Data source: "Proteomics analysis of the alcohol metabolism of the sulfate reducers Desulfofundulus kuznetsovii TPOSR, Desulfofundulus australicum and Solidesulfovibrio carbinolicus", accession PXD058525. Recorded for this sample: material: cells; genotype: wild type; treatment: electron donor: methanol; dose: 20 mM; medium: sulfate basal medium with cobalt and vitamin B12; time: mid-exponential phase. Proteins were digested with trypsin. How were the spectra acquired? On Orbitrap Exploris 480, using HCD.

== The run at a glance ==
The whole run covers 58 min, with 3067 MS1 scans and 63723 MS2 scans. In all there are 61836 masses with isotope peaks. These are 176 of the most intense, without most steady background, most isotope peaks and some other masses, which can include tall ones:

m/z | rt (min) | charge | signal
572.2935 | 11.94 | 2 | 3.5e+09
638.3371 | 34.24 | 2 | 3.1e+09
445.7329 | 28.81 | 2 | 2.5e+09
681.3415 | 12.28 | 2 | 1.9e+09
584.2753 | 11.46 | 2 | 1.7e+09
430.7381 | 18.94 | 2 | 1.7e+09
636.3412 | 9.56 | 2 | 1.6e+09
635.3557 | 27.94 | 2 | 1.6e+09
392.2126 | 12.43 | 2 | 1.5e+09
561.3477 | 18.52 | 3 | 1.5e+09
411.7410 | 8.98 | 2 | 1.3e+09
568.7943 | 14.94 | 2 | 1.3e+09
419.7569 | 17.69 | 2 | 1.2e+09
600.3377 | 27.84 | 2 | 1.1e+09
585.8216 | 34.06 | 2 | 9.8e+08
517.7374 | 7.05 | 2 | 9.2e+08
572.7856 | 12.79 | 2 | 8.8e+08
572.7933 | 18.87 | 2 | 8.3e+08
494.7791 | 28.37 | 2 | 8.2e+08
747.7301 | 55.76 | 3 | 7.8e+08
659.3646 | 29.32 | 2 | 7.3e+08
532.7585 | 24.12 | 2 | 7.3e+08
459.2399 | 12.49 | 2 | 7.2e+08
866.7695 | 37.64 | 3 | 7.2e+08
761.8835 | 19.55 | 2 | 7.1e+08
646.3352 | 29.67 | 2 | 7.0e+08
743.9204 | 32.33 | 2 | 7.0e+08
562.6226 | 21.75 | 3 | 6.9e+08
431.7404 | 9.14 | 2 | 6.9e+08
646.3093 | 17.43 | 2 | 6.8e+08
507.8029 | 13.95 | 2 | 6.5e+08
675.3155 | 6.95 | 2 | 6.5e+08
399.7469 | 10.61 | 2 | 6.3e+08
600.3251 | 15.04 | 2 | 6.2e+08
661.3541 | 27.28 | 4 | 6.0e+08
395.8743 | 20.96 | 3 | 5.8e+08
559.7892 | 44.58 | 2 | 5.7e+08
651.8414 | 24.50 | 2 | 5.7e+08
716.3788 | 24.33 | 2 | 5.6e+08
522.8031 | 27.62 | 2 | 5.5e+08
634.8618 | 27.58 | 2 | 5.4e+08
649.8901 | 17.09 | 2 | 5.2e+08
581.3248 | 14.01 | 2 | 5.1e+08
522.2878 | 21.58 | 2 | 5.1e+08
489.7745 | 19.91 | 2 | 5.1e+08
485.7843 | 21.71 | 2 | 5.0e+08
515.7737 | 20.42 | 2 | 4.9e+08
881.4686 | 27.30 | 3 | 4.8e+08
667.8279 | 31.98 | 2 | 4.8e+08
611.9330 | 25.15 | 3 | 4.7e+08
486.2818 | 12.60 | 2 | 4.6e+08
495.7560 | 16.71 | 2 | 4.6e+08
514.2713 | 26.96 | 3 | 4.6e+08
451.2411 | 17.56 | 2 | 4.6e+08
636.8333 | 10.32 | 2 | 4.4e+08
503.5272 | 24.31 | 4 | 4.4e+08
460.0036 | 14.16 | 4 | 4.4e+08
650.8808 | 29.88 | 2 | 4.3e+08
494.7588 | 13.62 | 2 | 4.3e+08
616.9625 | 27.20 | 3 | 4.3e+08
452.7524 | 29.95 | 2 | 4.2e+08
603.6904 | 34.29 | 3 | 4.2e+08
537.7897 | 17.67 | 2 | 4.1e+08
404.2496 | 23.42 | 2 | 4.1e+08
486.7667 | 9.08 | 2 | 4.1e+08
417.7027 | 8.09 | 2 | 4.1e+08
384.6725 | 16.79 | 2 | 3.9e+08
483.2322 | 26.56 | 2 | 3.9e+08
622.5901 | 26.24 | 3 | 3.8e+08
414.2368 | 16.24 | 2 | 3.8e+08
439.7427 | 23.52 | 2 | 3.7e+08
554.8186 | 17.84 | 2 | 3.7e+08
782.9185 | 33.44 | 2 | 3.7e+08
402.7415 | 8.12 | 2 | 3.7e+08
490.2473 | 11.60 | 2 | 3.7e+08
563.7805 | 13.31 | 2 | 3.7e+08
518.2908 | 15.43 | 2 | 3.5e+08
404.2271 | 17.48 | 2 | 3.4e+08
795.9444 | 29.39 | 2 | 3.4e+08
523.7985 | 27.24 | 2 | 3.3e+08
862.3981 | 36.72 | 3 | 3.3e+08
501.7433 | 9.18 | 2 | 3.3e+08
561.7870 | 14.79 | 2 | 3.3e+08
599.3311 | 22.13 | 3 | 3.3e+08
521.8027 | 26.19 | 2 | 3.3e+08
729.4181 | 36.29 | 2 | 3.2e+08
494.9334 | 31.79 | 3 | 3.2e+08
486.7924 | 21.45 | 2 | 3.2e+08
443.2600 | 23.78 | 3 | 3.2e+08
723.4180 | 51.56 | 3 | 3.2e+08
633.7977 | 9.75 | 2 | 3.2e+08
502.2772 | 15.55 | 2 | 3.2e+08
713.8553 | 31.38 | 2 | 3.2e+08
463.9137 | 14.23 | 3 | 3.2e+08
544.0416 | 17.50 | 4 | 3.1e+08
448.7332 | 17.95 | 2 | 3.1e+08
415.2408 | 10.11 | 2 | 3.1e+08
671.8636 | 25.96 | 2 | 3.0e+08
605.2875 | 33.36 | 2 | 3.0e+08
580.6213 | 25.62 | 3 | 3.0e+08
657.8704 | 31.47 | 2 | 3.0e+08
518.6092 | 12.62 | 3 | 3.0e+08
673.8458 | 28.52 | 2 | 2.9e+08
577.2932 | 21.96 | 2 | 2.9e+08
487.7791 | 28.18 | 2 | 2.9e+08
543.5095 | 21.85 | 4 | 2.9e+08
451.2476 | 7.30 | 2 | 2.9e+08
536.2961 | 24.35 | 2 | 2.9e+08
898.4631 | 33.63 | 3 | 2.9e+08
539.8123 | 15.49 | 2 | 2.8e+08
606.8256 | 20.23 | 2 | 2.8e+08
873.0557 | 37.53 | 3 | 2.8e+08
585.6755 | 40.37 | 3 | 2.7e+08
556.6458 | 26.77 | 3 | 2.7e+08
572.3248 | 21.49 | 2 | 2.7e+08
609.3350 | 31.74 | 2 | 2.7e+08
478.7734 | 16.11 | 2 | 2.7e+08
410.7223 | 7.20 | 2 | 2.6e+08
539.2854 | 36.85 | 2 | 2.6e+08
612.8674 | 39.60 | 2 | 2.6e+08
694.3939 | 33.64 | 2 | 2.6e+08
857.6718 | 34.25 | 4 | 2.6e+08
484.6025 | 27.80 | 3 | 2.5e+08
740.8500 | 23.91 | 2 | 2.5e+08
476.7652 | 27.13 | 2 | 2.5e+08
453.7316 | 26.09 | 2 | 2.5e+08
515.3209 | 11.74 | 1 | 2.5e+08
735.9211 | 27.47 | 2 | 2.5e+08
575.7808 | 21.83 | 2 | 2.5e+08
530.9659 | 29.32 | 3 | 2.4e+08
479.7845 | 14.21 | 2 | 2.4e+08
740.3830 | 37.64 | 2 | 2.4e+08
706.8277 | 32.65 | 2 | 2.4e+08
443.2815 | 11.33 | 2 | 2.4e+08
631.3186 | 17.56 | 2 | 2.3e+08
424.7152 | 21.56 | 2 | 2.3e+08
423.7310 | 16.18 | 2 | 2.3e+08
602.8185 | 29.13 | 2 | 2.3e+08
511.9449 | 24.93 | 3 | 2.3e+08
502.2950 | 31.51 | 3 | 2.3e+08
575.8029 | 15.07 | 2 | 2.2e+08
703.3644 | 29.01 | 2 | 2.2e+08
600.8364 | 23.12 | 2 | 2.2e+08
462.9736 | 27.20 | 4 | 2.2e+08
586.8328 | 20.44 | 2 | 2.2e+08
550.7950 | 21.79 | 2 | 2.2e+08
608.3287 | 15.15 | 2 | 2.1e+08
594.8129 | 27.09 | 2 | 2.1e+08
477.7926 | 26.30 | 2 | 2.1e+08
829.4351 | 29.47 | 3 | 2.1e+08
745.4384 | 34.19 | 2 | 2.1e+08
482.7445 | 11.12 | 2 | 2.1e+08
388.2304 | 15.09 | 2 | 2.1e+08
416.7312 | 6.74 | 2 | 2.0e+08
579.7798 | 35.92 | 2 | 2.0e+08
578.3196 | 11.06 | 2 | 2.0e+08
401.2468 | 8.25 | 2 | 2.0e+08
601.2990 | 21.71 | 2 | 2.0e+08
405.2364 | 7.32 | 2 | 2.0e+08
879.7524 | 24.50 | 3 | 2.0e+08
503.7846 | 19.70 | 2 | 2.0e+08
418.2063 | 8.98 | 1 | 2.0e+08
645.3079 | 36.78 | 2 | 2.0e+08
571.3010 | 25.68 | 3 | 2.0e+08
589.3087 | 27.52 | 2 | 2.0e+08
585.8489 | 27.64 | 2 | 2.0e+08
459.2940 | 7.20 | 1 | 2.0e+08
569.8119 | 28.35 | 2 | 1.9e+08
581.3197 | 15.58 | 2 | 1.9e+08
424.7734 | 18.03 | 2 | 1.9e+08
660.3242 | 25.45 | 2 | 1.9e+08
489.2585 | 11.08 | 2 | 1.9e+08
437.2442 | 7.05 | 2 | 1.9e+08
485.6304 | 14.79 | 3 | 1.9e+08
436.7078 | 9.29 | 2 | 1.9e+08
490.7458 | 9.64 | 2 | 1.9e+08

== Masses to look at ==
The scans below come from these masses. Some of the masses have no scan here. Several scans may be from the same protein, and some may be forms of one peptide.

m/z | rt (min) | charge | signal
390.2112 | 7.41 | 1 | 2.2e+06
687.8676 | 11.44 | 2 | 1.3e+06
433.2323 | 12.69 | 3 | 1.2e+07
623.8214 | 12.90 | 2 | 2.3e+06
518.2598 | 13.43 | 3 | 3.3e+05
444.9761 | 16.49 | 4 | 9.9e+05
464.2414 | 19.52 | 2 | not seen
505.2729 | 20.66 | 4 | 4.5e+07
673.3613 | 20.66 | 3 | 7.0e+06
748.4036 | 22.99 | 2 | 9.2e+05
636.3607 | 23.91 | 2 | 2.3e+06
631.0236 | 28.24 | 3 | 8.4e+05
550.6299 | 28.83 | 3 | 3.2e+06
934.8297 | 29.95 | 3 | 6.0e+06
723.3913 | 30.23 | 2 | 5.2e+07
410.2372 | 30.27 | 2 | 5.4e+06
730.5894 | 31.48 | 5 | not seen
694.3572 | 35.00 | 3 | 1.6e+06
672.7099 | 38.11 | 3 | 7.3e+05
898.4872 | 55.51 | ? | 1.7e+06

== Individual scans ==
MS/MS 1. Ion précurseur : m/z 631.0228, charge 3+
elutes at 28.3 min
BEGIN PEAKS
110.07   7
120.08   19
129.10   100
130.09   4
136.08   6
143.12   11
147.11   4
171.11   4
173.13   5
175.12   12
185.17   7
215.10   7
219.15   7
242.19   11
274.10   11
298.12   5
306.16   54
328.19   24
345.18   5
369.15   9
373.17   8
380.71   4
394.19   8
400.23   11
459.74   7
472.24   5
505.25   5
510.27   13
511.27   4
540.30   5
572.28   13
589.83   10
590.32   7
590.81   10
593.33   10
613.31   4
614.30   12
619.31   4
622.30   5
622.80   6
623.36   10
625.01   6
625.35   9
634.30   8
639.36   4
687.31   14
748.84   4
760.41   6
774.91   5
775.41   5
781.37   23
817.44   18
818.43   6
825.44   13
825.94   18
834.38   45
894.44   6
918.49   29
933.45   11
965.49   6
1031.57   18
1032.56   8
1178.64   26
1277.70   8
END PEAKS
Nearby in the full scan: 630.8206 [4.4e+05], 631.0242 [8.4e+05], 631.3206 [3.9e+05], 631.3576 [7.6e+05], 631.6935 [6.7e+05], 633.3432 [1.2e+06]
Marked peaks: 918.49 = y8; 1178.64 = y10; 120.08 = F immonium; 825.94 = y15^2 iso1; 1031.57 = y9; 817.44 = y7; 510.27 = y4; 825.44 = y15^2; 175.12 = y1; 242.19 = b2; 274.10 = int(TGD); 589.83 = y10^2; 623.36 = y5; 593.33 = y16^3; 625.35 = prec-NH3^3; 373.17 = int(TGDV); 1277.70 = y11; 459.74 = y8^2; 110.07 = H immonium; 760.41 = y6; 136.08 = Y immonium; 775.41 = y14^2 iso1; 774.91 = y14^2; 639.36 = y11^2; 380.71 = y6^2
Candidate: LKTGDVVFITGHIYTAR (99%)
Protein: Fumarate hydratase (C3Y92_04750, A0A4P6HN80, Solidesulfovibrio carbinolicus)

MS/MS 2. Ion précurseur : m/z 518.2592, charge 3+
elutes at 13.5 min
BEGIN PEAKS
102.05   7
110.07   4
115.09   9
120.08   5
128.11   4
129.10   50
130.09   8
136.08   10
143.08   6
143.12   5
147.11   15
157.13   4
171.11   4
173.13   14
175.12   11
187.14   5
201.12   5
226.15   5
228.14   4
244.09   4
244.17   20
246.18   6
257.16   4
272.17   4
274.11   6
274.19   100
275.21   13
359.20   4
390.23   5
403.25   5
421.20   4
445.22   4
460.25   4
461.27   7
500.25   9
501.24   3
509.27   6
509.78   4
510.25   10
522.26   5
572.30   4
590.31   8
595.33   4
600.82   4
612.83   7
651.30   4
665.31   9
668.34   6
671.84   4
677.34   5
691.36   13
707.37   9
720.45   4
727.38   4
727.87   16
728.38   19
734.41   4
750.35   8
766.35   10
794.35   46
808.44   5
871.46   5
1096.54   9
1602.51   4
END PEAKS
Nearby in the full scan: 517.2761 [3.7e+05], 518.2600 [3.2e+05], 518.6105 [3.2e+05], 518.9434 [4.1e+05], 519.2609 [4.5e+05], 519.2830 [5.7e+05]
Marked peaks: none
Candidate: no confident match

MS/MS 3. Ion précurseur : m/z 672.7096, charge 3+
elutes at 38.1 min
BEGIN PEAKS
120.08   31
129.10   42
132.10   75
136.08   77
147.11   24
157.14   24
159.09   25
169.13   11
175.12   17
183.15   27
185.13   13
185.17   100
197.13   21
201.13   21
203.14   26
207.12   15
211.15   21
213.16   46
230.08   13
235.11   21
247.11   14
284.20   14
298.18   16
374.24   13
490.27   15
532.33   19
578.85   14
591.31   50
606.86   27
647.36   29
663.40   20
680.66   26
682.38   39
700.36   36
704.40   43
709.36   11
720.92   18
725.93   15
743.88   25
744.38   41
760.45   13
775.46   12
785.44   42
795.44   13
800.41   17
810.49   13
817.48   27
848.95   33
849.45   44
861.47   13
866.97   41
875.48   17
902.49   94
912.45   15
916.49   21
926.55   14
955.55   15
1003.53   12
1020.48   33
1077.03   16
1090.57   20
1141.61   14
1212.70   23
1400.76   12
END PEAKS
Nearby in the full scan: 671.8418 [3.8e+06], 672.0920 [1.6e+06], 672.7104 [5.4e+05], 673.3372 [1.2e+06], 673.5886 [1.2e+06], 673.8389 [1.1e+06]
Marked peaks: 185.17 = a2; 902.49 = y16^2; 136.08 = Y immonium; 213.16 = b2; 785.44 = y14^2; 129.10 = y1-H2O; 866.97 = y15^2; 606.86 = y11^2; 147.11 = y1; 1212.70 = y11; 663.40 = y12^2; 720.92 = y13^2; 284.20 = b3
Candidate: VIAYEDLGPEAIRELTVK (90%)
Protein: Fumarate hydratase (C3Y92_04750, A0A4P6HN80, Solidesulfovibrio carbinolicus)

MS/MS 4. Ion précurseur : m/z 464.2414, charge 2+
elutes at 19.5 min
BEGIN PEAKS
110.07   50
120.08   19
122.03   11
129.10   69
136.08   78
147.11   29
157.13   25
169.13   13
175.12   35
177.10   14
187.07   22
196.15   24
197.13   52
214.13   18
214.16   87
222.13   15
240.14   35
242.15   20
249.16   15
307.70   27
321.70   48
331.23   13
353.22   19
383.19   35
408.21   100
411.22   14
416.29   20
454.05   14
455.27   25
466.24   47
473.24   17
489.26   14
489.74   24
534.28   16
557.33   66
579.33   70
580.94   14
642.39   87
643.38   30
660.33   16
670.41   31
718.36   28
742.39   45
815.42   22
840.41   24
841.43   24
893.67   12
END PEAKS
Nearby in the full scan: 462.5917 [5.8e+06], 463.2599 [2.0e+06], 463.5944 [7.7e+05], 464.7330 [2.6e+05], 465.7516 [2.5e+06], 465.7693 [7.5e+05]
Marked peaks: none
Candidate: no reliable match

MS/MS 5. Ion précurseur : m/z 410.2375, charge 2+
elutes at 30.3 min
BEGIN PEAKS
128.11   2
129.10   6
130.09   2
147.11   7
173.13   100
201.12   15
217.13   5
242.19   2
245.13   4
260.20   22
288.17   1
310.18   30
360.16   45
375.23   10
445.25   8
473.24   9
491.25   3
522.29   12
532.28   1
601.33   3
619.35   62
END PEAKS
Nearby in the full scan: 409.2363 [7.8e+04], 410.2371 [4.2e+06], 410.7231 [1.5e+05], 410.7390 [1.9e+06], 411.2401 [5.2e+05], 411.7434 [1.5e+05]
Marked peaks: 173.13 = a2; 619.35 = y5; 360.16 = int(PFD); 310.18 = y5^2; 260.20 = y2; 201.12 = b2; 522.29 = y4; 375.23 = y3; 473.24 = int(LPFD); 445.25 = b4; 147.11 = y1; 129.10 = y1-H2O; 217.13 = int(PF-CO); 245.13 = int(PF); 601.33 = y5-H2O; 130.09 = y1-NH3; 242.19 = y2-H2O
Candidate: SLPFDLK (99%)
Protein: Fumarate hydratase (C3Y92_04750, A0A4P6HN80, Solidesulfovibrio carbinolicus)

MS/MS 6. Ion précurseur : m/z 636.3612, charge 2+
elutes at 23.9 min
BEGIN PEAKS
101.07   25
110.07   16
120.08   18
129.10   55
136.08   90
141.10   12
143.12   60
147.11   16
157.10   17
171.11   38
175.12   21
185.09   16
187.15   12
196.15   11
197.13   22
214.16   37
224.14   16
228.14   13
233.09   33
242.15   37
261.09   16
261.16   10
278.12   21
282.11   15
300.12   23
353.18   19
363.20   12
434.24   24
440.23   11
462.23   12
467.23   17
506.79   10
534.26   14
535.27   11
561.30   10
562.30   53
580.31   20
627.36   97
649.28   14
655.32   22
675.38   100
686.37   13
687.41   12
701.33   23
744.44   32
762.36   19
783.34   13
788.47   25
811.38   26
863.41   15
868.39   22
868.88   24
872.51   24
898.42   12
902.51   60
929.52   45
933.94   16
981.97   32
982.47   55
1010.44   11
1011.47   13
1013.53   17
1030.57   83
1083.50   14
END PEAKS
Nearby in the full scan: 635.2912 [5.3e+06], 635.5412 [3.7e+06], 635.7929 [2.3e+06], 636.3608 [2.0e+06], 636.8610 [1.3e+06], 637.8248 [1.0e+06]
Marked peaks: 627.36 = prec-H2O^2; 1030.57 = y11; 143.12 = a2; 929.52 = y10; 171.11 = b2; 214.16 = a3; 242.15 = b3; 744.44 = y7; 101.07 = Q immonium; 175.12 = y1; 224.14 = b3-H2O; 506.79 = y11-H2O^2
Candidate: LGATGGAGALLSQR (99%)
Protein: Fumarate hydratase (C3Y92_04750, A0A4P6HN80, Solidesulfovibrio carbinolicus)

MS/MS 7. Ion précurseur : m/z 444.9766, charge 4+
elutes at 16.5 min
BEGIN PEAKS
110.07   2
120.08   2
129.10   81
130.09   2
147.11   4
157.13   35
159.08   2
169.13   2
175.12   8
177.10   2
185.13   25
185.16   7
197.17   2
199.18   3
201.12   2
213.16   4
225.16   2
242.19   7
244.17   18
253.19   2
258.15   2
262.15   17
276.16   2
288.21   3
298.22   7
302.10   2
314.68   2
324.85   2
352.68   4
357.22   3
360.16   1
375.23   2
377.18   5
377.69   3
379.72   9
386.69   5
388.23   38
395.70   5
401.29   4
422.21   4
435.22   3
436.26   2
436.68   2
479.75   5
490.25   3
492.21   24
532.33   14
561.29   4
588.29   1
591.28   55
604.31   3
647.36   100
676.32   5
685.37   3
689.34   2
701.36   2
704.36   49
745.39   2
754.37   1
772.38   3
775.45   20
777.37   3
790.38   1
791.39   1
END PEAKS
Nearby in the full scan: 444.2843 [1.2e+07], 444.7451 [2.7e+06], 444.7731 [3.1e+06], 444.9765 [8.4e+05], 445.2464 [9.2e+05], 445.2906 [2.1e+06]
Marked peaks: 129.10 = y1-H2O; 395.70 = b7^2; 386.69 = b7-H2O^2; 676.32 = y6; 561.29 = y5; 147.11 = y1; 435.22 = b8-H2O^2; 357.22 = y3-H2O; 772.38 = b7-H2O; 777.37 = y7; 490.25 = y4; 258.15 = y2-H2O; 110.07 = H immonium; 375.23 = y3; 276.16 = y2; 689.34 = b6; 130.09 = y1-NH3; 588.29 = b5
Candidate: AEHHLTTPITDADVEK (90%)
Protein: Fumarate hydratase (C3Y92_04750, A0A4P6HN80, Solidesulfovibrio carbinolicus)

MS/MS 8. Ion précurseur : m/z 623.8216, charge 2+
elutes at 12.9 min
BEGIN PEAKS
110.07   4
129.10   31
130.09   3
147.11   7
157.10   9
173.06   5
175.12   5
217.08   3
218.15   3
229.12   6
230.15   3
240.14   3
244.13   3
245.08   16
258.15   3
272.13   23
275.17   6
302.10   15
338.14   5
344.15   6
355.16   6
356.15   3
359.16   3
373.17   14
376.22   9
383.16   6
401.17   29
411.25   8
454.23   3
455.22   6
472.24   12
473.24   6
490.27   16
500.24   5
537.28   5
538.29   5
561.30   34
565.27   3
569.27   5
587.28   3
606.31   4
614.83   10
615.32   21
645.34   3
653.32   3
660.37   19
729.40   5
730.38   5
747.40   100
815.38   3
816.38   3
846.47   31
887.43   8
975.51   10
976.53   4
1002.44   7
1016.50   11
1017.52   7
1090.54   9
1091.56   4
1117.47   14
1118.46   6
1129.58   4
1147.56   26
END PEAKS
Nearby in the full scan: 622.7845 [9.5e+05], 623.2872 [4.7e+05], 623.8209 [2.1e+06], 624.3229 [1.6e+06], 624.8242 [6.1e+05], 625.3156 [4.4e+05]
Marked peaks: 747.40 = y7; 561.30 = y5; 846.47 = y8; 129.10 = a2; 401.17 = b4; 1147.56 = y11; 272.13 = b3; 660.37 = y6; 490.27 = y4; 245.08 = int(DE); 302.10 = int(GDE); 373.17 = a4; 472.24 = a5; 975.51 = y9; 157.10 = b2; 1090.54 = y10; 376.22 = y3; 147.11 = y1; 473.24 = y4-NH3; 383.16 = b4-H2O; 229.12 = int(EV); 344.15 = int(DEV); 275.17 = y2; 173.06 = int(GD); 730.38 = y7-NH3; 569.27 = b6-H2O; 729.40 = y7-H2O; 500.24 = b5; 258.15 = y2-NH3; 217.08 = int(DE-CO); 130.09 = y1-NH3; 587.28 = b6; 244.13 = a3; 565.27 = y11-H2O^2
Candidate: VGDEVSVANTQK (99%)
Protein: Tetratricopeptide repeat-containing protein (C3Y92_06690, A0A4P6HP73, Solidesulfovibrio carbinolicus)

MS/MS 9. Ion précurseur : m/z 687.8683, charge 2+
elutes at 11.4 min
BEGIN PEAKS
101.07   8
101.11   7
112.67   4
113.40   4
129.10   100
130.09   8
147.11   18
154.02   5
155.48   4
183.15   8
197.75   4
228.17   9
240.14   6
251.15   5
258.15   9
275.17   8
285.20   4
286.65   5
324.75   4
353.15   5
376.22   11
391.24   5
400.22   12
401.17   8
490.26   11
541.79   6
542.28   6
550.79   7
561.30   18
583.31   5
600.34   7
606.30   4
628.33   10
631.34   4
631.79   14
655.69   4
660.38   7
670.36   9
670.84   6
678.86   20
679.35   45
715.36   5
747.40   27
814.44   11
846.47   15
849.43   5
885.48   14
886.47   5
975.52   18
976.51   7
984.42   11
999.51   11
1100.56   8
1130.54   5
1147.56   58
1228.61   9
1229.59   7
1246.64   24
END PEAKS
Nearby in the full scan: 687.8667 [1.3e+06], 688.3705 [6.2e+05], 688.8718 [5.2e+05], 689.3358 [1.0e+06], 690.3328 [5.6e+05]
Against scan 8, the neutral mass is about 128.09 Da heavier. Shared peaks include scan 8's y3, y4, y5, y6, y7, y8, y9 and y11. Shifted by that mass: scan 8's b2 to 285.20 (b3 here), b3 to 400.22 (b4 here), b5 to 628.33 (b6 here), b6 to 715.36 (b7 here).
Marked peaks: 129.10 = y1-H2O; 1147.56 = y11; 679.35 = prec-NH3^2; 747.40 = y7; 1246.64 = y12; 678.86 = prec-H2O^2; 147.11 = y1; 975.52 = y9; 561.30 = y5; 846.47 = y8; 885.48 = b9; 400.22 = b4; 999.51 = b10; 814.44 = b8; 376.22 = y3; 490.26 = y4; 628.33 = b6; 228.17 = b2; 1228.61 = b12; 258.15 = y2-NH3; 401.17 = int(VGDE); 1100.56 = b11; 101.07 = Q immonium; 130.09 = y1-NH3; 275.17 = y2; 1229.59 = y12-NH3; 600.34 = a6; 550.79 = b11^2; 660.38 = y6; 101.11 = a1; 542.28 = b11-NH3^2; 541.79 = b11-H2O^2; 715.36 = b7; 1130.54 = y11-NH3; 606.30 = b12-NH3^2; 285.20 = b3
Candidate: KVGDEVSVANTQK (99%)
Protein: Tetratricopeptide repeat-containing protein (C3Y92_06690, A0A4P6HP73, Solidesulfovibrio carbinolicus)

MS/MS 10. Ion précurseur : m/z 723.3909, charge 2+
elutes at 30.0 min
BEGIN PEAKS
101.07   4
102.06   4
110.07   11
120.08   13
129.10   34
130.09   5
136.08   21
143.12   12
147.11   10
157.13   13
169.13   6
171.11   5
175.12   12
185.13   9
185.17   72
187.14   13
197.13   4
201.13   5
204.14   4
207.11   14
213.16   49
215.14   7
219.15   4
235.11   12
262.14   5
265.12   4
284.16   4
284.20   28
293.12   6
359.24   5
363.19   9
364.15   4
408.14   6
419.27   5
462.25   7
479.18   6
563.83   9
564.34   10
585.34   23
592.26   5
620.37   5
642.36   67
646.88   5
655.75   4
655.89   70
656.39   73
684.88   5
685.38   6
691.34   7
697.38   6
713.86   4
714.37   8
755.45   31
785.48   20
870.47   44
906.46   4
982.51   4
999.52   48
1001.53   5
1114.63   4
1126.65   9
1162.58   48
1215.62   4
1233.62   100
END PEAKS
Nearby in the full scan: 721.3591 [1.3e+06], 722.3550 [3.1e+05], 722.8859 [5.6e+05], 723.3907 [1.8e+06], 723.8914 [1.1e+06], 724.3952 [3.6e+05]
Against scan 3, the neutral mass is about 570.34 Da lighter. Shared peaks include scan 3's b2 and b3. Moved by the same mass: scan 3's y11 to 642.36 (y6 here).
Marked peaks: 1233.62 = y11; 185.17 = a2; 642.36 = y6; 213.16 = b2; 999.52 = y9; 1162.58 = y10; 870.47 = y8; 755.45 = y7; 284.20 = b3; 585.34 = y5; 136.08 = Y immonium; 207.11 = int(AY-CO); 157.13 = int(IA-CO); 175.12 = y1; 235.11 = int(AY); 143.12 = int(LG-CO); 185.13 = int(IA); 691.34 = b6; 293.12 = int(YE); 479.18 = int(AYED); 408.14 = int(YED); 171.11 = int(LG); 359.24 = y3; 102.06 = E immonium; 364.15 = int(AYE); 265.12 = int(YE-CO)
Candidate: VIAYEDLGPEAIR (99%)
Protein: Fumarate hydratase (C3Y92_04750, A0A4P6HN80, Solidesulfovibrio carbinolicus)

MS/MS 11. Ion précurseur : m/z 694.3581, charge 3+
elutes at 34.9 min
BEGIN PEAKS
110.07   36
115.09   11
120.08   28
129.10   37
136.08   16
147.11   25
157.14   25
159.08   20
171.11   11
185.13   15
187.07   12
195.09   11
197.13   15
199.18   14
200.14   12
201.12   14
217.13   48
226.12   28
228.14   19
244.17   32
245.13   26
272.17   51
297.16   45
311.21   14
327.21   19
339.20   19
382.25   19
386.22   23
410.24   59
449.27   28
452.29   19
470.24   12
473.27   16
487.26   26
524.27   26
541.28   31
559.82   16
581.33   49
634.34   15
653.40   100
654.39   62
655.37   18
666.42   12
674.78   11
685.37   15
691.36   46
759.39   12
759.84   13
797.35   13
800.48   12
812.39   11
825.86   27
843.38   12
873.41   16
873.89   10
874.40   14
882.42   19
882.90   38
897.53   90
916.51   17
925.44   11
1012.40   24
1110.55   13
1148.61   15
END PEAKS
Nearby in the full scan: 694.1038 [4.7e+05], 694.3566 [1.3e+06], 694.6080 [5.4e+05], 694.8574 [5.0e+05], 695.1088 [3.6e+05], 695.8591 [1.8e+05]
Marked peaks: none
Candidate: unassigned

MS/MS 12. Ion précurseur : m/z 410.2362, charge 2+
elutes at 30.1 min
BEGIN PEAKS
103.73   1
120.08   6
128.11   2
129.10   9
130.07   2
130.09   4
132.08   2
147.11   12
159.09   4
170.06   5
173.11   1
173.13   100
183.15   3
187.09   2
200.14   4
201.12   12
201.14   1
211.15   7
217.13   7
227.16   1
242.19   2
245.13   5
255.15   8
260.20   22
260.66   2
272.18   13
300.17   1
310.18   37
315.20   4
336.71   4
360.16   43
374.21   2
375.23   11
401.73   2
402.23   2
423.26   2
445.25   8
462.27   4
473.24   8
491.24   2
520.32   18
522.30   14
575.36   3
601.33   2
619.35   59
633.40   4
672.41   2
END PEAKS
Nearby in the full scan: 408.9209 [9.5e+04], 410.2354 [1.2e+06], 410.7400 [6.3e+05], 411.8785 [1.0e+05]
Same precursor as scan 5 and at about the same time. The peaks in common include that scan's b2, b4, y1, y2, y3, y4, y5 and y5^2.
Marked peaks: 173.13 = a2; 619.35 = y5; 360.16 = int(PFD); 310.18 = y5^2; 260.20 = y2; 522.30 = y4; 147.11 = y1; 201.12 = b2; 375.23 = y3; 129.10 = y1-H2O; 445.25 = b4; 473.24 = int(LPFD); 217.13 = int(PF-CO); 211.15 = int(LP); 120.08 = F immonium; 245.13 = int(PF); 130.09 = y1-NH3; 183.15 = int(LP-CO); 601.33 = y5-H2O; 242.19 = y2-H2O
Candidate: SLPFDLK (99%)
Protein: Fumarate hydratase (C3Y92_04750, A0A4P6HN80, Solidesulfovibrio carbinolicus)

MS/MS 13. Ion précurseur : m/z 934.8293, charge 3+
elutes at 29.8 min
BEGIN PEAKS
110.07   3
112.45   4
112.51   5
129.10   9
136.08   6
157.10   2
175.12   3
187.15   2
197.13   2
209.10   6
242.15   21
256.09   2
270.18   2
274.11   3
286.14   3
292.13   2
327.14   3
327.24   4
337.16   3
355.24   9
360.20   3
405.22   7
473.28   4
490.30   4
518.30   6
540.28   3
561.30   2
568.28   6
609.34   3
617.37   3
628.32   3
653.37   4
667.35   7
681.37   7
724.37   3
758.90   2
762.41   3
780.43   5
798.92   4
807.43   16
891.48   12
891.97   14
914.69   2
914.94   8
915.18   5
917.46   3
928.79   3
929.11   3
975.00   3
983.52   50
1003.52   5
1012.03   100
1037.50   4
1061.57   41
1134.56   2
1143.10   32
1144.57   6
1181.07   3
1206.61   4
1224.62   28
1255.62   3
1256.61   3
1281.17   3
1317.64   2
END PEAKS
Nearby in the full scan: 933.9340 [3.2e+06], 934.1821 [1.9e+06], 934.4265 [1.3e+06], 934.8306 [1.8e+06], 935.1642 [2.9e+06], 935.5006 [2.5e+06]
Marked peaks: 1012.03 = y21^2; 983.52 = y20^2; 1061.57 = y22^2; 1143.10 = y23^2; 1224.62 = y24^2; 242.15 = b3; 807.43 = y16^2; 891.97 = y18^2 iso1; 891.48 = y18^2; 129.10 = int(VG-CO); 355.24 = b4; 681.37 = b6; 518.30 = b5; 136.08 = Y immonium; 1003.52 = b10-H2O; 780.43 = b7; 327.24 = a4; 798.92 = y16-NH3^2; 1206.61 = y12; 653.37 = a6; 490.30 = a5; 327.14 = int(YY); 724.37 = y6; 175.12 = y1; 975.00 = y20-NH3^2; 1281.17 = y25^2; 157.10 = int(VG); 758.90 = y15^2
Candidate: GALIYYVGPSPAPPGRPIGSAGPTTSYR (90%)
Protein: Fumarate hydratase (C3Y92_04750, A0A4P6HN80, Solidesulfovibrio carbinolicus)

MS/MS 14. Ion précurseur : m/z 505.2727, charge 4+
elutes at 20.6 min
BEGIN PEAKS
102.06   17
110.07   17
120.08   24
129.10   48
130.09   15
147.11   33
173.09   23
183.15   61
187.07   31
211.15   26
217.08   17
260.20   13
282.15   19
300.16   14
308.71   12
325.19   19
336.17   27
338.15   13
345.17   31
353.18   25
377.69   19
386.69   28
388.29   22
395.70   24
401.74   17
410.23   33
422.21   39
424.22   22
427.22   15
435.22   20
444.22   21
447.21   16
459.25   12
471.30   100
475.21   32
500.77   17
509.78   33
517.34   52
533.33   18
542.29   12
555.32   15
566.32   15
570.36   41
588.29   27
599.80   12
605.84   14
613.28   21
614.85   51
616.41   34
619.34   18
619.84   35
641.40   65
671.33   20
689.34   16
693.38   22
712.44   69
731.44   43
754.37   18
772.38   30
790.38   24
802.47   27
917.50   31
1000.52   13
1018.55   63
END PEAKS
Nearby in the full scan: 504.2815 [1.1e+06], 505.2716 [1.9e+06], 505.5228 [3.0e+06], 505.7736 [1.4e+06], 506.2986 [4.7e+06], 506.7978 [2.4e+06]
Relative to scan 7, the neutral mass is about 241.18 Da heavier. Shared peaks include that scan's b5, b6, b7^2 and y1. Moved by the same mass: scan 7's y2 to 517.34 (y4 here), y3 to 616.41 (y5 here), y4 to 731.44 (y6 here), y5 to 802.47 (y7 here), y6 to 917.50 (y8 here).
Marked peaks: 1018.55 = y9; 183.15 = int(PI-CO); 517.34 = y4; 614.85 = y11^2; 129.10 = y1-H2O; 731.44 = y6; 616.41 = y5; 147.11 = y1; 509.78 = y9^2; 410.23 = y11^3; 475.21 = b4; 345.17 = b6^2; 187.07 = int(DA); 917.50 = y8; 772.38 = b7-H2O; 386.69 = b7-H2O^2; 336.17 = b6-H2O^2; 802.47 = y7; 588.29 = b5; 211.15 = int(PI); 790.38 = b7; 395.70 = b7^2; 173.09 = a2; 388.29 = y3; 613.28 = int(PITDAD); 444.22 = b8^2; 435.22 = b8-H2O^2; 671.33 = b6-H2O; 282.15 = int(TTP-H2O); 500.77 = b9^2; 401.74 = y7^2; 217.08 = int(TD); 102.06 = E immonium; 110.07 = H immonium; 689.34 = b6; 447.21 = a4; 427.22 = int(PITD); 566.32 = y10^2; 130.09 = y1-NH3; 300.16 = int(TTP); 605.84 = y11-H2O^2; 338.15 = b3; 1000.52 = b9; 260.20 = y2; 599.80 = b11-H2O^2; 308.71 = y5^2; 459.25 = y8^2; 542.29 = b10-H2O^2
Candidate: AEHHLTTPITDADVEKLK (99%)
Protein: Fumarate hydratase (C3Y92_04750, A0A4P6HN80, Solidesulfovibrio carbinolicus)

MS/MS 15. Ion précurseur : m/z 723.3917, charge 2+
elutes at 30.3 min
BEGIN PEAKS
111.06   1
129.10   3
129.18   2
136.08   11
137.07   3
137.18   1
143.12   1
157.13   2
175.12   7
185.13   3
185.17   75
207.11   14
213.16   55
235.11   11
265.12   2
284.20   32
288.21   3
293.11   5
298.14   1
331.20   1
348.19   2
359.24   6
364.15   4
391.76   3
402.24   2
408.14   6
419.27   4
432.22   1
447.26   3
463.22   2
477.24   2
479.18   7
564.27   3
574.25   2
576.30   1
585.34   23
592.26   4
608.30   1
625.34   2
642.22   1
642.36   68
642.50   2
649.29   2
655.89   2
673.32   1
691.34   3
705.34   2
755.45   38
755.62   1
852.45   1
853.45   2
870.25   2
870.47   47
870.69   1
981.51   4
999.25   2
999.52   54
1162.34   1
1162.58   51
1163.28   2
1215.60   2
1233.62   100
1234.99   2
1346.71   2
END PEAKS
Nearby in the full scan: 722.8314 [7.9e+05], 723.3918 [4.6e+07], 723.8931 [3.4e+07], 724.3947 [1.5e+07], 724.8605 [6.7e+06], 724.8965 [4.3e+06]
The same precursor as scan 10 and at about the same time. Shared peaks include that scan's y3, y5, y6, y7, y8, y9, y10 and y11.
Marked peaks: 1233.62 = y11; 185.17 = a2; 642.36 = y6; 213.16 = b2; 999.52 = y9; 1162.58 = y10; 870.47 = y8; 755.45 = y7; 284.20 = b3; 585.34 = y5; 207.11 = int(AY-CO); 136.08 = Y immonium; 235.11 = int(AY); 175.12 = y1; 479.18 = int(AYED); 359.24 = y3; 408.14 = int(YED); 293.11 = int(YE); 419.27 = a4; 981.51 = y9-H2O; 364.15 = int(AYE); 691.34 = b6; 447.26 = b4; 185.13 = int(IA); 288.21 = y2; 1215.60 = y11-H2O; 1346.71 = y12; 265.12 = int(YE-CO); 348.19 = int(IAY); 625.34 = y6-NH3; 477.24 = int(IAYE); 853.45 = y8-NH3; 157.13 = int(IA-CO); 608.30 = y11-H2O^2; 576.30 = b5; 298.14 = int(PEA); 673.32 = b6-H2O
Candidate: VIAYEDLGPEAIR (99%)
Protein: Fumarate hydratase (C3Y92_04750, A0A4P6HN80, Solidesulfovibrio carbinolicus)

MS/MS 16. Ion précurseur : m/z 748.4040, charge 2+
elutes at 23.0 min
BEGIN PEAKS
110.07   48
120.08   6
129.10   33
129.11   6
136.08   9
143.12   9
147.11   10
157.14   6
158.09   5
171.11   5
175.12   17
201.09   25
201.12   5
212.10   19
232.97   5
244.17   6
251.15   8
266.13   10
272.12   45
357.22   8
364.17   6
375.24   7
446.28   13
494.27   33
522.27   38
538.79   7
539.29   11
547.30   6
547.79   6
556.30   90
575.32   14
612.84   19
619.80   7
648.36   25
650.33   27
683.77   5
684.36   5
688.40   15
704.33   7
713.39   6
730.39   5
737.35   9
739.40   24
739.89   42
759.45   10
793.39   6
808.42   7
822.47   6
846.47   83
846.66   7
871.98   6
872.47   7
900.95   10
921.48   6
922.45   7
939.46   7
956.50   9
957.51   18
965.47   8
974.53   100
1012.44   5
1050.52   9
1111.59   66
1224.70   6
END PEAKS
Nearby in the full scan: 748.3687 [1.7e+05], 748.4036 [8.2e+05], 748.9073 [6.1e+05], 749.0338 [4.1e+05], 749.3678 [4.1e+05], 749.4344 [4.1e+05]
Marked peaks: 974.53 = y9; 556.30 = y10^2; 846.47 = y8; 1111.59 = y10; 110.07 = H immonium; 272.12 = b3; 739.89 = prec-NH3^2; 522.27 = b5; 494.27 = a5; 650.33 = b6; 201.09 = b2; 648.36 = y12^2; 739.40 = prec-H2O^2; 612.84 = y11^2; 957.51 = y9-NH3; 175.12 = y1; 688.40 = y6; 575.32 = y5; 446.28 = y4; 266.13 = int(HQ); 759.45 = y7; 1050.52 = b10; 251.15 = int(LH); 375.24 = y3; 921.48 = b9; 129.11 = R immonium; 547.79 = y10-NH3^2; 547.30 = y10-H2O^2; 158.09 = y1-NH3; 201.12 = int(LS)
Candidate: AEALHQSALEALSR (99%)
Protein: Tetratricopeptide repeat-containing protein (C3Y92_06690, A0A4P6HP73, Solidesulfovibrio carbinolicus)

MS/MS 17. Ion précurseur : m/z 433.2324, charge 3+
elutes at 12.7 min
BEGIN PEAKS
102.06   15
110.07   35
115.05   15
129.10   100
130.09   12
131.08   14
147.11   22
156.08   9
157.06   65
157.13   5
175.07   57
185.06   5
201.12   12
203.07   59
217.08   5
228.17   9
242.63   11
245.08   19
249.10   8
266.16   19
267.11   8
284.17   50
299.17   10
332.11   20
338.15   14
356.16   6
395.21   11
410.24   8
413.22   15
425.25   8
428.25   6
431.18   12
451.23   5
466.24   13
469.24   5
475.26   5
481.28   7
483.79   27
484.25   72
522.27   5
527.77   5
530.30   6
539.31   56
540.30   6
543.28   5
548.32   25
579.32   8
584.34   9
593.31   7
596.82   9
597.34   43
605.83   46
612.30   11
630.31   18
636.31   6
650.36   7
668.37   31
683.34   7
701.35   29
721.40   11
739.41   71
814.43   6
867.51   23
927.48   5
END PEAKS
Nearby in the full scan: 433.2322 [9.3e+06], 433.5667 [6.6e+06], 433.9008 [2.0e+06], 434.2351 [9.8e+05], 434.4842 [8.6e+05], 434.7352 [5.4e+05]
Marked peaks: 129.10 = y1-H2O; 484.25 = y4; 739.41 = y7; 203.07 = b2; 175.07 = a2; 539.31 = y10-H2O^2; 284.17 = y2; 605.83 = y11^2; 597.34 = y5; 110.07 = H immonium; 668.37 = y6; 701.35 = b7; 483.79 = y9^2; 548.32 = y10^2; 867.51 = y8; 147.11 = y1; 332.11 = b3; 245.08 = int(DE); 266.16 = y2-H2O; 630.31 = b6; 413.22 = y3; 102.06 = E immonium; 338.15 = int(AEH); 466.24 = y4-H2O; 431.18 = b4; 130.09 = y1-NH3; 395.21 = y3-H2O; 612.30 = b6-H2O; 242.63 = y4^2; 721.40 = y7-H2O; 299.17 = y5^2; 596.82 = y11-H2O^2; 228.17 = int(VK); 267.11 = int(EH); 425.25 = y8-H2O^2; 579.32 = y5-H2O; 249.10 = int(EH-H2O); 683.34 = b7-H2O; 650.36 = y6-H2O; 814.43 = b8; 428.25 = int(EVKA); 217.08 = int(DE-CO); 185.06 = b2-H2O; 451.23 = int(LAEH)
Candidate: SDEVKAALAEHK (99%)
Protein: Fumarate hydratase (C3Y92_04750, A0A4P6HN80, Solidesulfovibrio carbinolicus)

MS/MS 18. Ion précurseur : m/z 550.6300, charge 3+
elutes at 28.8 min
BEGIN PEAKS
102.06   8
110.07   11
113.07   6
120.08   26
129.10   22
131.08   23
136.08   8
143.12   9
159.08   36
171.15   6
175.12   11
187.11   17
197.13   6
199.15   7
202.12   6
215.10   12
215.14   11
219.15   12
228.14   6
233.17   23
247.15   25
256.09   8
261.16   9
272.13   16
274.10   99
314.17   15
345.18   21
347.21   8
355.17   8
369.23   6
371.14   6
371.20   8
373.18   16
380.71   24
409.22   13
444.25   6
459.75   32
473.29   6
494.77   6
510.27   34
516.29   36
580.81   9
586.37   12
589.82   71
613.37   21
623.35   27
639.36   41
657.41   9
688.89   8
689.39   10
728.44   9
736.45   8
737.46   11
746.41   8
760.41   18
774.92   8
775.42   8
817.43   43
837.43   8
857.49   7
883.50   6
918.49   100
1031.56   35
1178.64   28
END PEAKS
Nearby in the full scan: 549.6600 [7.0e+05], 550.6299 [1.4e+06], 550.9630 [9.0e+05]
Relative to scan 1, this peptide measures about 241.18 Da lighter. Shared peaks include scan 1's y7, y8, y8^2, y9, y10, y10^2, y11^2 and y14^2.
Marked peaks: 918.49 = y8; 274.10 = b3; 589.82 = y10^2; 817.43 = y7; 639.36 = y11^2; 516.29 = y9^2; 159.08 = b2; 1031.56 = y9; 510.27 = y4; 459.75 = y8^2; 1178.64 = y10; 623.35 = y5; 120.08 = F immonium; 247.15 = int(VF); 380.71 = y6^2; 131.08 = a2; 233.17 = int(FI-CO); 345.18 = a4; 760.41 = y6; 187.11 = int(DV-CO); 272.13 = int(GDV); 373.18 = b4; 314.17 = int(DVV); 409.22 = y7^2; 215.10 = int(DV); 219.15 = int(VF-CO); 175.12 = y1; 215.14 = int(IT); 110.07 = H immonium; 689.39 = y12^2 iso1; 580.81 = y10-H2O^2; 261.16 = int(FI); 775.42 = y14^2 iso1; 347.21 = y3; 746.41 = y13^2; 688.89 = y12^2; 136.08 = Y immonium; 774.92 = y14^2; 371.20 = int(GDVV); 256.09 = b3-H2O; 355.17 = b4-H2O; 199.15 = int(VV); 171.15 = int(VV-CO); 197.13 = int(IT-H2O)
Candidate: TGDVVFITGHIYTAR (99%)
Protein: Fumarate hydratase (C3Y92_04750, A0A4P6HN80, Solidesulfovibrio carbinolicus)

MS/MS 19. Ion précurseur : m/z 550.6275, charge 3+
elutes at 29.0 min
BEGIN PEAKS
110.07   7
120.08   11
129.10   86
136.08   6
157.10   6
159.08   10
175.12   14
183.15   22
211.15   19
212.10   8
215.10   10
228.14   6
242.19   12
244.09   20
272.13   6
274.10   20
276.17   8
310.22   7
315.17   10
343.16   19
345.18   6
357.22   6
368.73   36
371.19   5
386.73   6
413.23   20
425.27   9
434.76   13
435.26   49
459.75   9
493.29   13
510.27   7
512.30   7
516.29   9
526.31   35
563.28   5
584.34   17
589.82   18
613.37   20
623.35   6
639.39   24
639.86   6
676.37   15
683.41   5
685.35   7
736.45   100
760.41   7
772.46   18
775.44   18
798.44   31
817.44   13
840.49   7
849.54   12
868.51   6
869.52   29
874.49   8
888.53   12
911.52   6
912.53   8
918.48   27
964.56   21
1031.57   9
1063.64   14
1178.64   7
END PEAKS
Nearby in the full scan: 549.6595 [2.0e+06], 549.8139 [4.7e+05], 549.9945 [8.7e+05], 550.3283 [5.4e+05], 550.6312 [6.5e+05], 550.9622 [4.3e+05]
The same precursor as scan 18 and at about the same time. Shared peaks include that scan's y6, y7, y8, y8^2, y9, y9^2, y10 and y10^2.
Marked peaks: 918.48 = y8; 274.10 = b3; 589.82 = y10^2; 175.12 = y1; 817.44 = y7; 120.08 = F immonium; 159.08 = b2; 459.75 = y8^2; 516.29 = y9^2; 1031.57 = y9; 760.41 = y6; 1178.64 = y10; 110.07 = H immonium; 510.27 = y4; 623.35 = y5; 136.08 = Y immonium
Candidate: TGDVVFITGHIYTAR (99%)
Protein: Fumarate hydratase (C3Y92_04750, A0A4P6HN80, Solidesulfovibrio carbinolicus)
Another precursor seems to contribute: LKDAGVVDLPLLHTR/3 at m/z 549.66, with 242.19 = b2; 276.17 = y2; 357.22 = b3; 413.23 = y3; 526.31 = y4; 584.34 = b6; 683.41 = b7; 736.45 = y6; 798.44 = b8; 849.54 = y7; 911.52 = b9; 964.56 = y8; 1063.64 = y9

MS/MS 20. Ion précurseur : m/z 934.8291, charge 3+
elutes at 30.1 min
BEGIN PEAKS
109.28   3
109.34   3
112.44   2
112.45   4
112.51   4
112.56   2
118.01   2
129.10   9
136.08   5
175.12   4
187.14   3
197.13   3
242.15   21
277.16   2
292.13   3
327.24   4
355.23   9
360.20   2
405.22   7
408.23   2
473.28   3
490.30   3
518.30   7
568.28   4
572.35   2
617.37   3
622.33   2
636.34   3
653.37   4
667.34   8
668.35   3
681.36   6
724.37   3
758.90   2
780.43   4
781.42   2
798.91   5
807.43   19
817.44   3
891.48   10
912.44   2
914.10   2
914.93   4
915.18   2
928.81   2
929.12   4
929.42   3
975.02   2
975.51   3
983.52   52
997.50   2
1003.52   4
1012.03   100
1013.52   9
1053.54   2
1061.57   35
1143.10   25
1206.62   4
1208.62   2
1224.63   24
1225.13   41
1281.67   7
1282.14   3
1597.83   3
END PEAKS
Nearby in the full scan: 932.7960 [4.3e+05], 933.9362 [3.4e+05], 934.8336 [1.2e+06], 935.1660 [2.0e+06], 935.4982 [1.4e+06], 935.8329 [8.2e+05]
Same precursor as scan 13 and at about the same time. Recurring here: that scan's y15^2, y16^2, y18^2, y20^2, y21^2, y22^2, y23^2 and y24^2.
Marked peaks: 1012.03 = y21^2; 983.52 = y20^2; 1225.13 = y24^2 iso1; 1061.57 = y22^2; 1143.10 = y23^2; 1224.63 = y24^2; 242.15 = b3; 807.43 = y16^2; 891.48 = y18^2; 355.23 = b4; 518.30 = b5; 681.36 = b6; 136.08 = Y immonium; 798.91 = y16-NH3^2; 780.43 = b7; 327.24 = a4; 653.37 = a6; 1206.62 = y12; 175.12 = y1; 490.30 = a5; 724.37 = y6; 758.90 = y15^2; 277.16 = int(IY)
Candidate: GALIYYVGPSPAPPGRPIGSAGPTTSYR (90%)
Protein: Fumarate hydratase (C3Y92_04750, A0A4P6HN80, Solidesulfovibrio carbinolicus)

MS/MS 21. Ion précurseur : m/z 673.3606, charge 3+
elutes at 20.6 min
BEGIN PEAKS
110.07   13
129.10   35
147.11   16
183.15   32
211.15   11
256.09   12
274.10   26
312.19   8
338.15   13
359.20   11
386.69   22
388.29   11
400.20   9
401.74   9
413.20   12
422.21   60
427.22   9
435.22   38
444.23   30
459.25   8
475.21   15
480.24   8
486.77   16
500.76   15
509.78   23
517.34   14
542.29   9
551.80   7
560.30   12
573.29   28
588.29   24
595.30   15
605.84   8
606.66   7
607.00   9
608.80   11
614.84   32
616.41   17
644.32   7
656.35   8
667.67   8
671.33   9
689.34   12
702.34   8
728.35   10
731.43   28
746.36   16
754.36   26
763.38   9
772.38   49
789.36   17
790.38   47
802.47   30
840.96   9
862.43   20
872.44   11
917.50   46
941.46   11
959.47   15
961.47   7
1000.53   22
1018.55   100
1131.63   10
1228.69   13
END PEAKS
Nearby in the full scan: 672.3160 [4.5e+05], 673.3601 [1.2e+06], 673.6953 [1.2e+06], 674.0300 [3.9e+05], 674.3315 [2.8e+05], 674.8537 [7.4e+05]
Same neutral mass as scan 14, in a different charge state and at about the same time. Recurring here: scan 14's y6, y7, y7^2, y8, y8^2, y9, y9^2 and y11^2.
Marked peaks: 1018.55 = y9; 772.38 = b7-H2O; 790.38 = b7; 917.50 = y8; 435.22 = b8-H2O^2; 129.10 = y1-H2O; 614.84 = y11^2; 183.15 = int(PI-CO); 444.23 = b8^2; 802.47 = y7; 731.43 = y6; 588.29 = b5; 509.78 = y9^2; 1000.53 = b9; 386.69 = b7-H2O^2; 616.41 = y5; 147.11 = y1; 475.21 = b4; 500.76 = b9^2; 517.34 = y4; 110.07 = H immonium; 1228.69 = y11; 338.15 = b3; 689.34 = b6; 560.30 = a5; 608.80 = b11^2; 211.15 = int(PI); 388.29 = y3; 1131.63 = y10; 607.00 = y16^3 iso1; 840.96 = y15^2; 671.33 = b6-H2O; 401.74 = y7^2; 427.22 = int(PITD); 542.29 = b10-H2O^2; 667.67 = prec-NH3^3; 459.25 = y8^2; 312.19 = int(TPI); 605.84 = y11-H2O^2; 606.66 = y16^3; 644.32 = b12^2
Candidate: AEHHLTTPITDADVEKLK (99%)
Protein: Fumarate hydratase (C3Y92_04750, A0A4P6HN80, Solidesulfovibrio carbinolicus)

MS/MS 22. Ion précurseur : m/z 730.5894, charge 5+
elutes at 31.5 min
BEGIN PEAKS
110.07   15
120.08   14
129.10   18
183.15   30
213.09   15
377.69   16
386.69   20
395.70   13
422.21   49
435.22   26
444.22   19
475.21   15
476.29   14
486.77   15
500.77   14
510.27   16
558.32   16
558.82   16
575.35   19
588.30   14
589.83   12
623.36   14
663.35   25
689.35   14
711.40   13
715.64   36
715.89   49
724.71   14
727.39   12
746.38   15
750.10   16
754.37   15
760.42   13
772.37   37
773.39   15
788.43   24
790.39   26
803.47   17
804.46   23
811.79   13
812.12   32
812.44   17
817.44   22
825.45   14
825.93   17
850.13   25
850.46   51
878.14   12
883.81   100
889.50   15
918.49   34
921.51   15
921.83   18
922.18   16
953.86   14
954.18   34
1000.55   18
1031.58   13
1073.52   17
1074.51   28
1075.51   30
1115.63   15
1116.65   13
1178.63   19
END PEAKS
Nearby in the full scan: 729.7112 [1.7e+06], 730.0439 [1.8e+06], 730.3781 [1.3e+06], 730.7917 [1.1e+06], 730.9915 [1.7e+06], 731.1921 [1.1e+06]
Relative to scan 14, the neutral mass is about 1630.85 Da heavier. Recurring here: that scan's b4, b5, b6, b7, b7^2, b8^2 and b9^2. Moved by the same mass, divided by the ion's charge: scan 14's y11^3 to 953.86 (y26^3 here).
Marked peaks: 883.81 = y24^3; 850.46 = y23^3 iso1; 772.37 = b7-H2O; 918.49 = y8; 954.18 = y26^3 iso1; 812.12 = y22^3 iso1; 435.22 = b8-H2O^2; 790.39 = b7; 850.13 = y23^3; 817.44 = y7; 386.69 = b7-H2O^2; 444.22 = b8^2; 1178.63 = y10; 1000.55 = b9; 510.27 = y4; 921.51 = y25^3; 1115.63 = y20-NH3^2; 110.07 = H immonium; 475.21 = b4; 889.50 = y16^2; 953.86 = y26^3; 623.36 = y5; 588.30 = b5; 825.45 = y15^2; 120.08 = F immonium; 500.77 = b9^2; 689.35 = b6; 760.42 = y6; 811.79 = y22^3; 1031.58 = y9; 395.70 = b7^2; 589.83 = y10^2
Candidate: AEHHLTTPITDADVEKLKTGDVVFITGHIYTAR (99%)
Protein: Fumarate hydratase (C3Y92_04750, A0A4P6HN80, Solidesulfovibrio carbinolicus)

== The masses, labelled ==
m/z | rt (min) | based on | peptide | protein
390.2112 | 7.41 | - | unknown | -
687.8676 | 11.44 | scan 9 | KVGDEVSVANTQK | Tetratricopeptide repeat-containing protein (A0A4P6HP73)
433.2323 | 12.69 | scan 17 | SDEVKAALAEHK | Fumarate hydratase (A0A4P6HN80)
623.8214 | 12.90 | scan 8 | VGDEVSVANTQK | Tetratricopeptide repeat-containing protein (A0A4P6HP73)
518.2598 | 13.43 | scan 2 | unknown | -
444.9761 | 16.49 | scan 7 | AEHHLTTPITDADVEK | Fumarate hydratase (A0A4P6HN80)
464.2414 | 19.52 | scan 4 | unknown | -
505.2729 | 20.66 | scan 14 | AEHHLTTPITDADVEKLK | Fumarate hydratase (A0A4P6HN80)
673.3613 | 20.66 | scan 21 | AEHHLTTPITDADVEKLK | Fumarate hydratase (A0A4P6HN80)
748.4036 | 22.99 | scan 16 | AEALHQSALEALSR | Tetratricopeptide repeat-containing protein (A0A4P6HP73)
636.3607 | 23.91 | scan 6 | LGATGGAGALLSQR | Fumarate hydratase (A0A4P6HN80)
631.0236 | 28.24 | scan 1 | LKTGDVVFITGHIYTAR | Fumarate hydratase (A0A4P6HN80)
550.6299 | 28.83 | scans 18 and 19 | TGDVVFITGHIYTAR | Fumarate hydratase (A0A4P6HN80)
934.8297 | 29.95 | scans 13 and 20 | GALIYYVGPSPAPPGRPIGSAGPTTSYR | Fumarate hydratase (A0A4P6HN80)
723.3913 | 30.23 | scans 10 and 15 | VIAYEDLGPEAIR | Fumarate hydratase (A0A4P6HN80)
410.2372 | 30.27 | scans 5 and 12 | SLPFDLK | Fumarate hydratase (A0A4P6HN80)
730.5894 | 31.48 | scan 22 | AEHHLTTPITDADVEKLKTGDVVFITGHIYTAR | Fumarate hydratase (A0A4P6HN80)
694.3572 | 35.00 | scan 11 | unknown | -
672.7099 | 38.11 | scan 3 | VIAYEDLGPEAIRELTVK | Fumarate hydratase (A0A4P6HN80)
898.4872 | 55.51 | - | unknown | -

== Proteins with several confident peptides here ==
- Scans 1, 3, 5, 6, 7, 10, 12, 13, 14, 15, 17, 18, 19, 20, 21 and 22: 11 peptides of Fumarate hydratase (C3Y92_04750, A0A4P6HN80, Solidesulfovibrio carbinolicus). These scans cover residues 2-34, 50-84, 107-118, 122-135 and 141-158 of its 180 residues.
- Scans 8, 9 and 16: 3 peptides of Tetratricopeptide repeat-containing protein (C3Y92_06690, A0A4P6HP73, Solidesulfovibrio carbinolicus). These scans cover residues 18-31 and 170-182 of its 207 residues.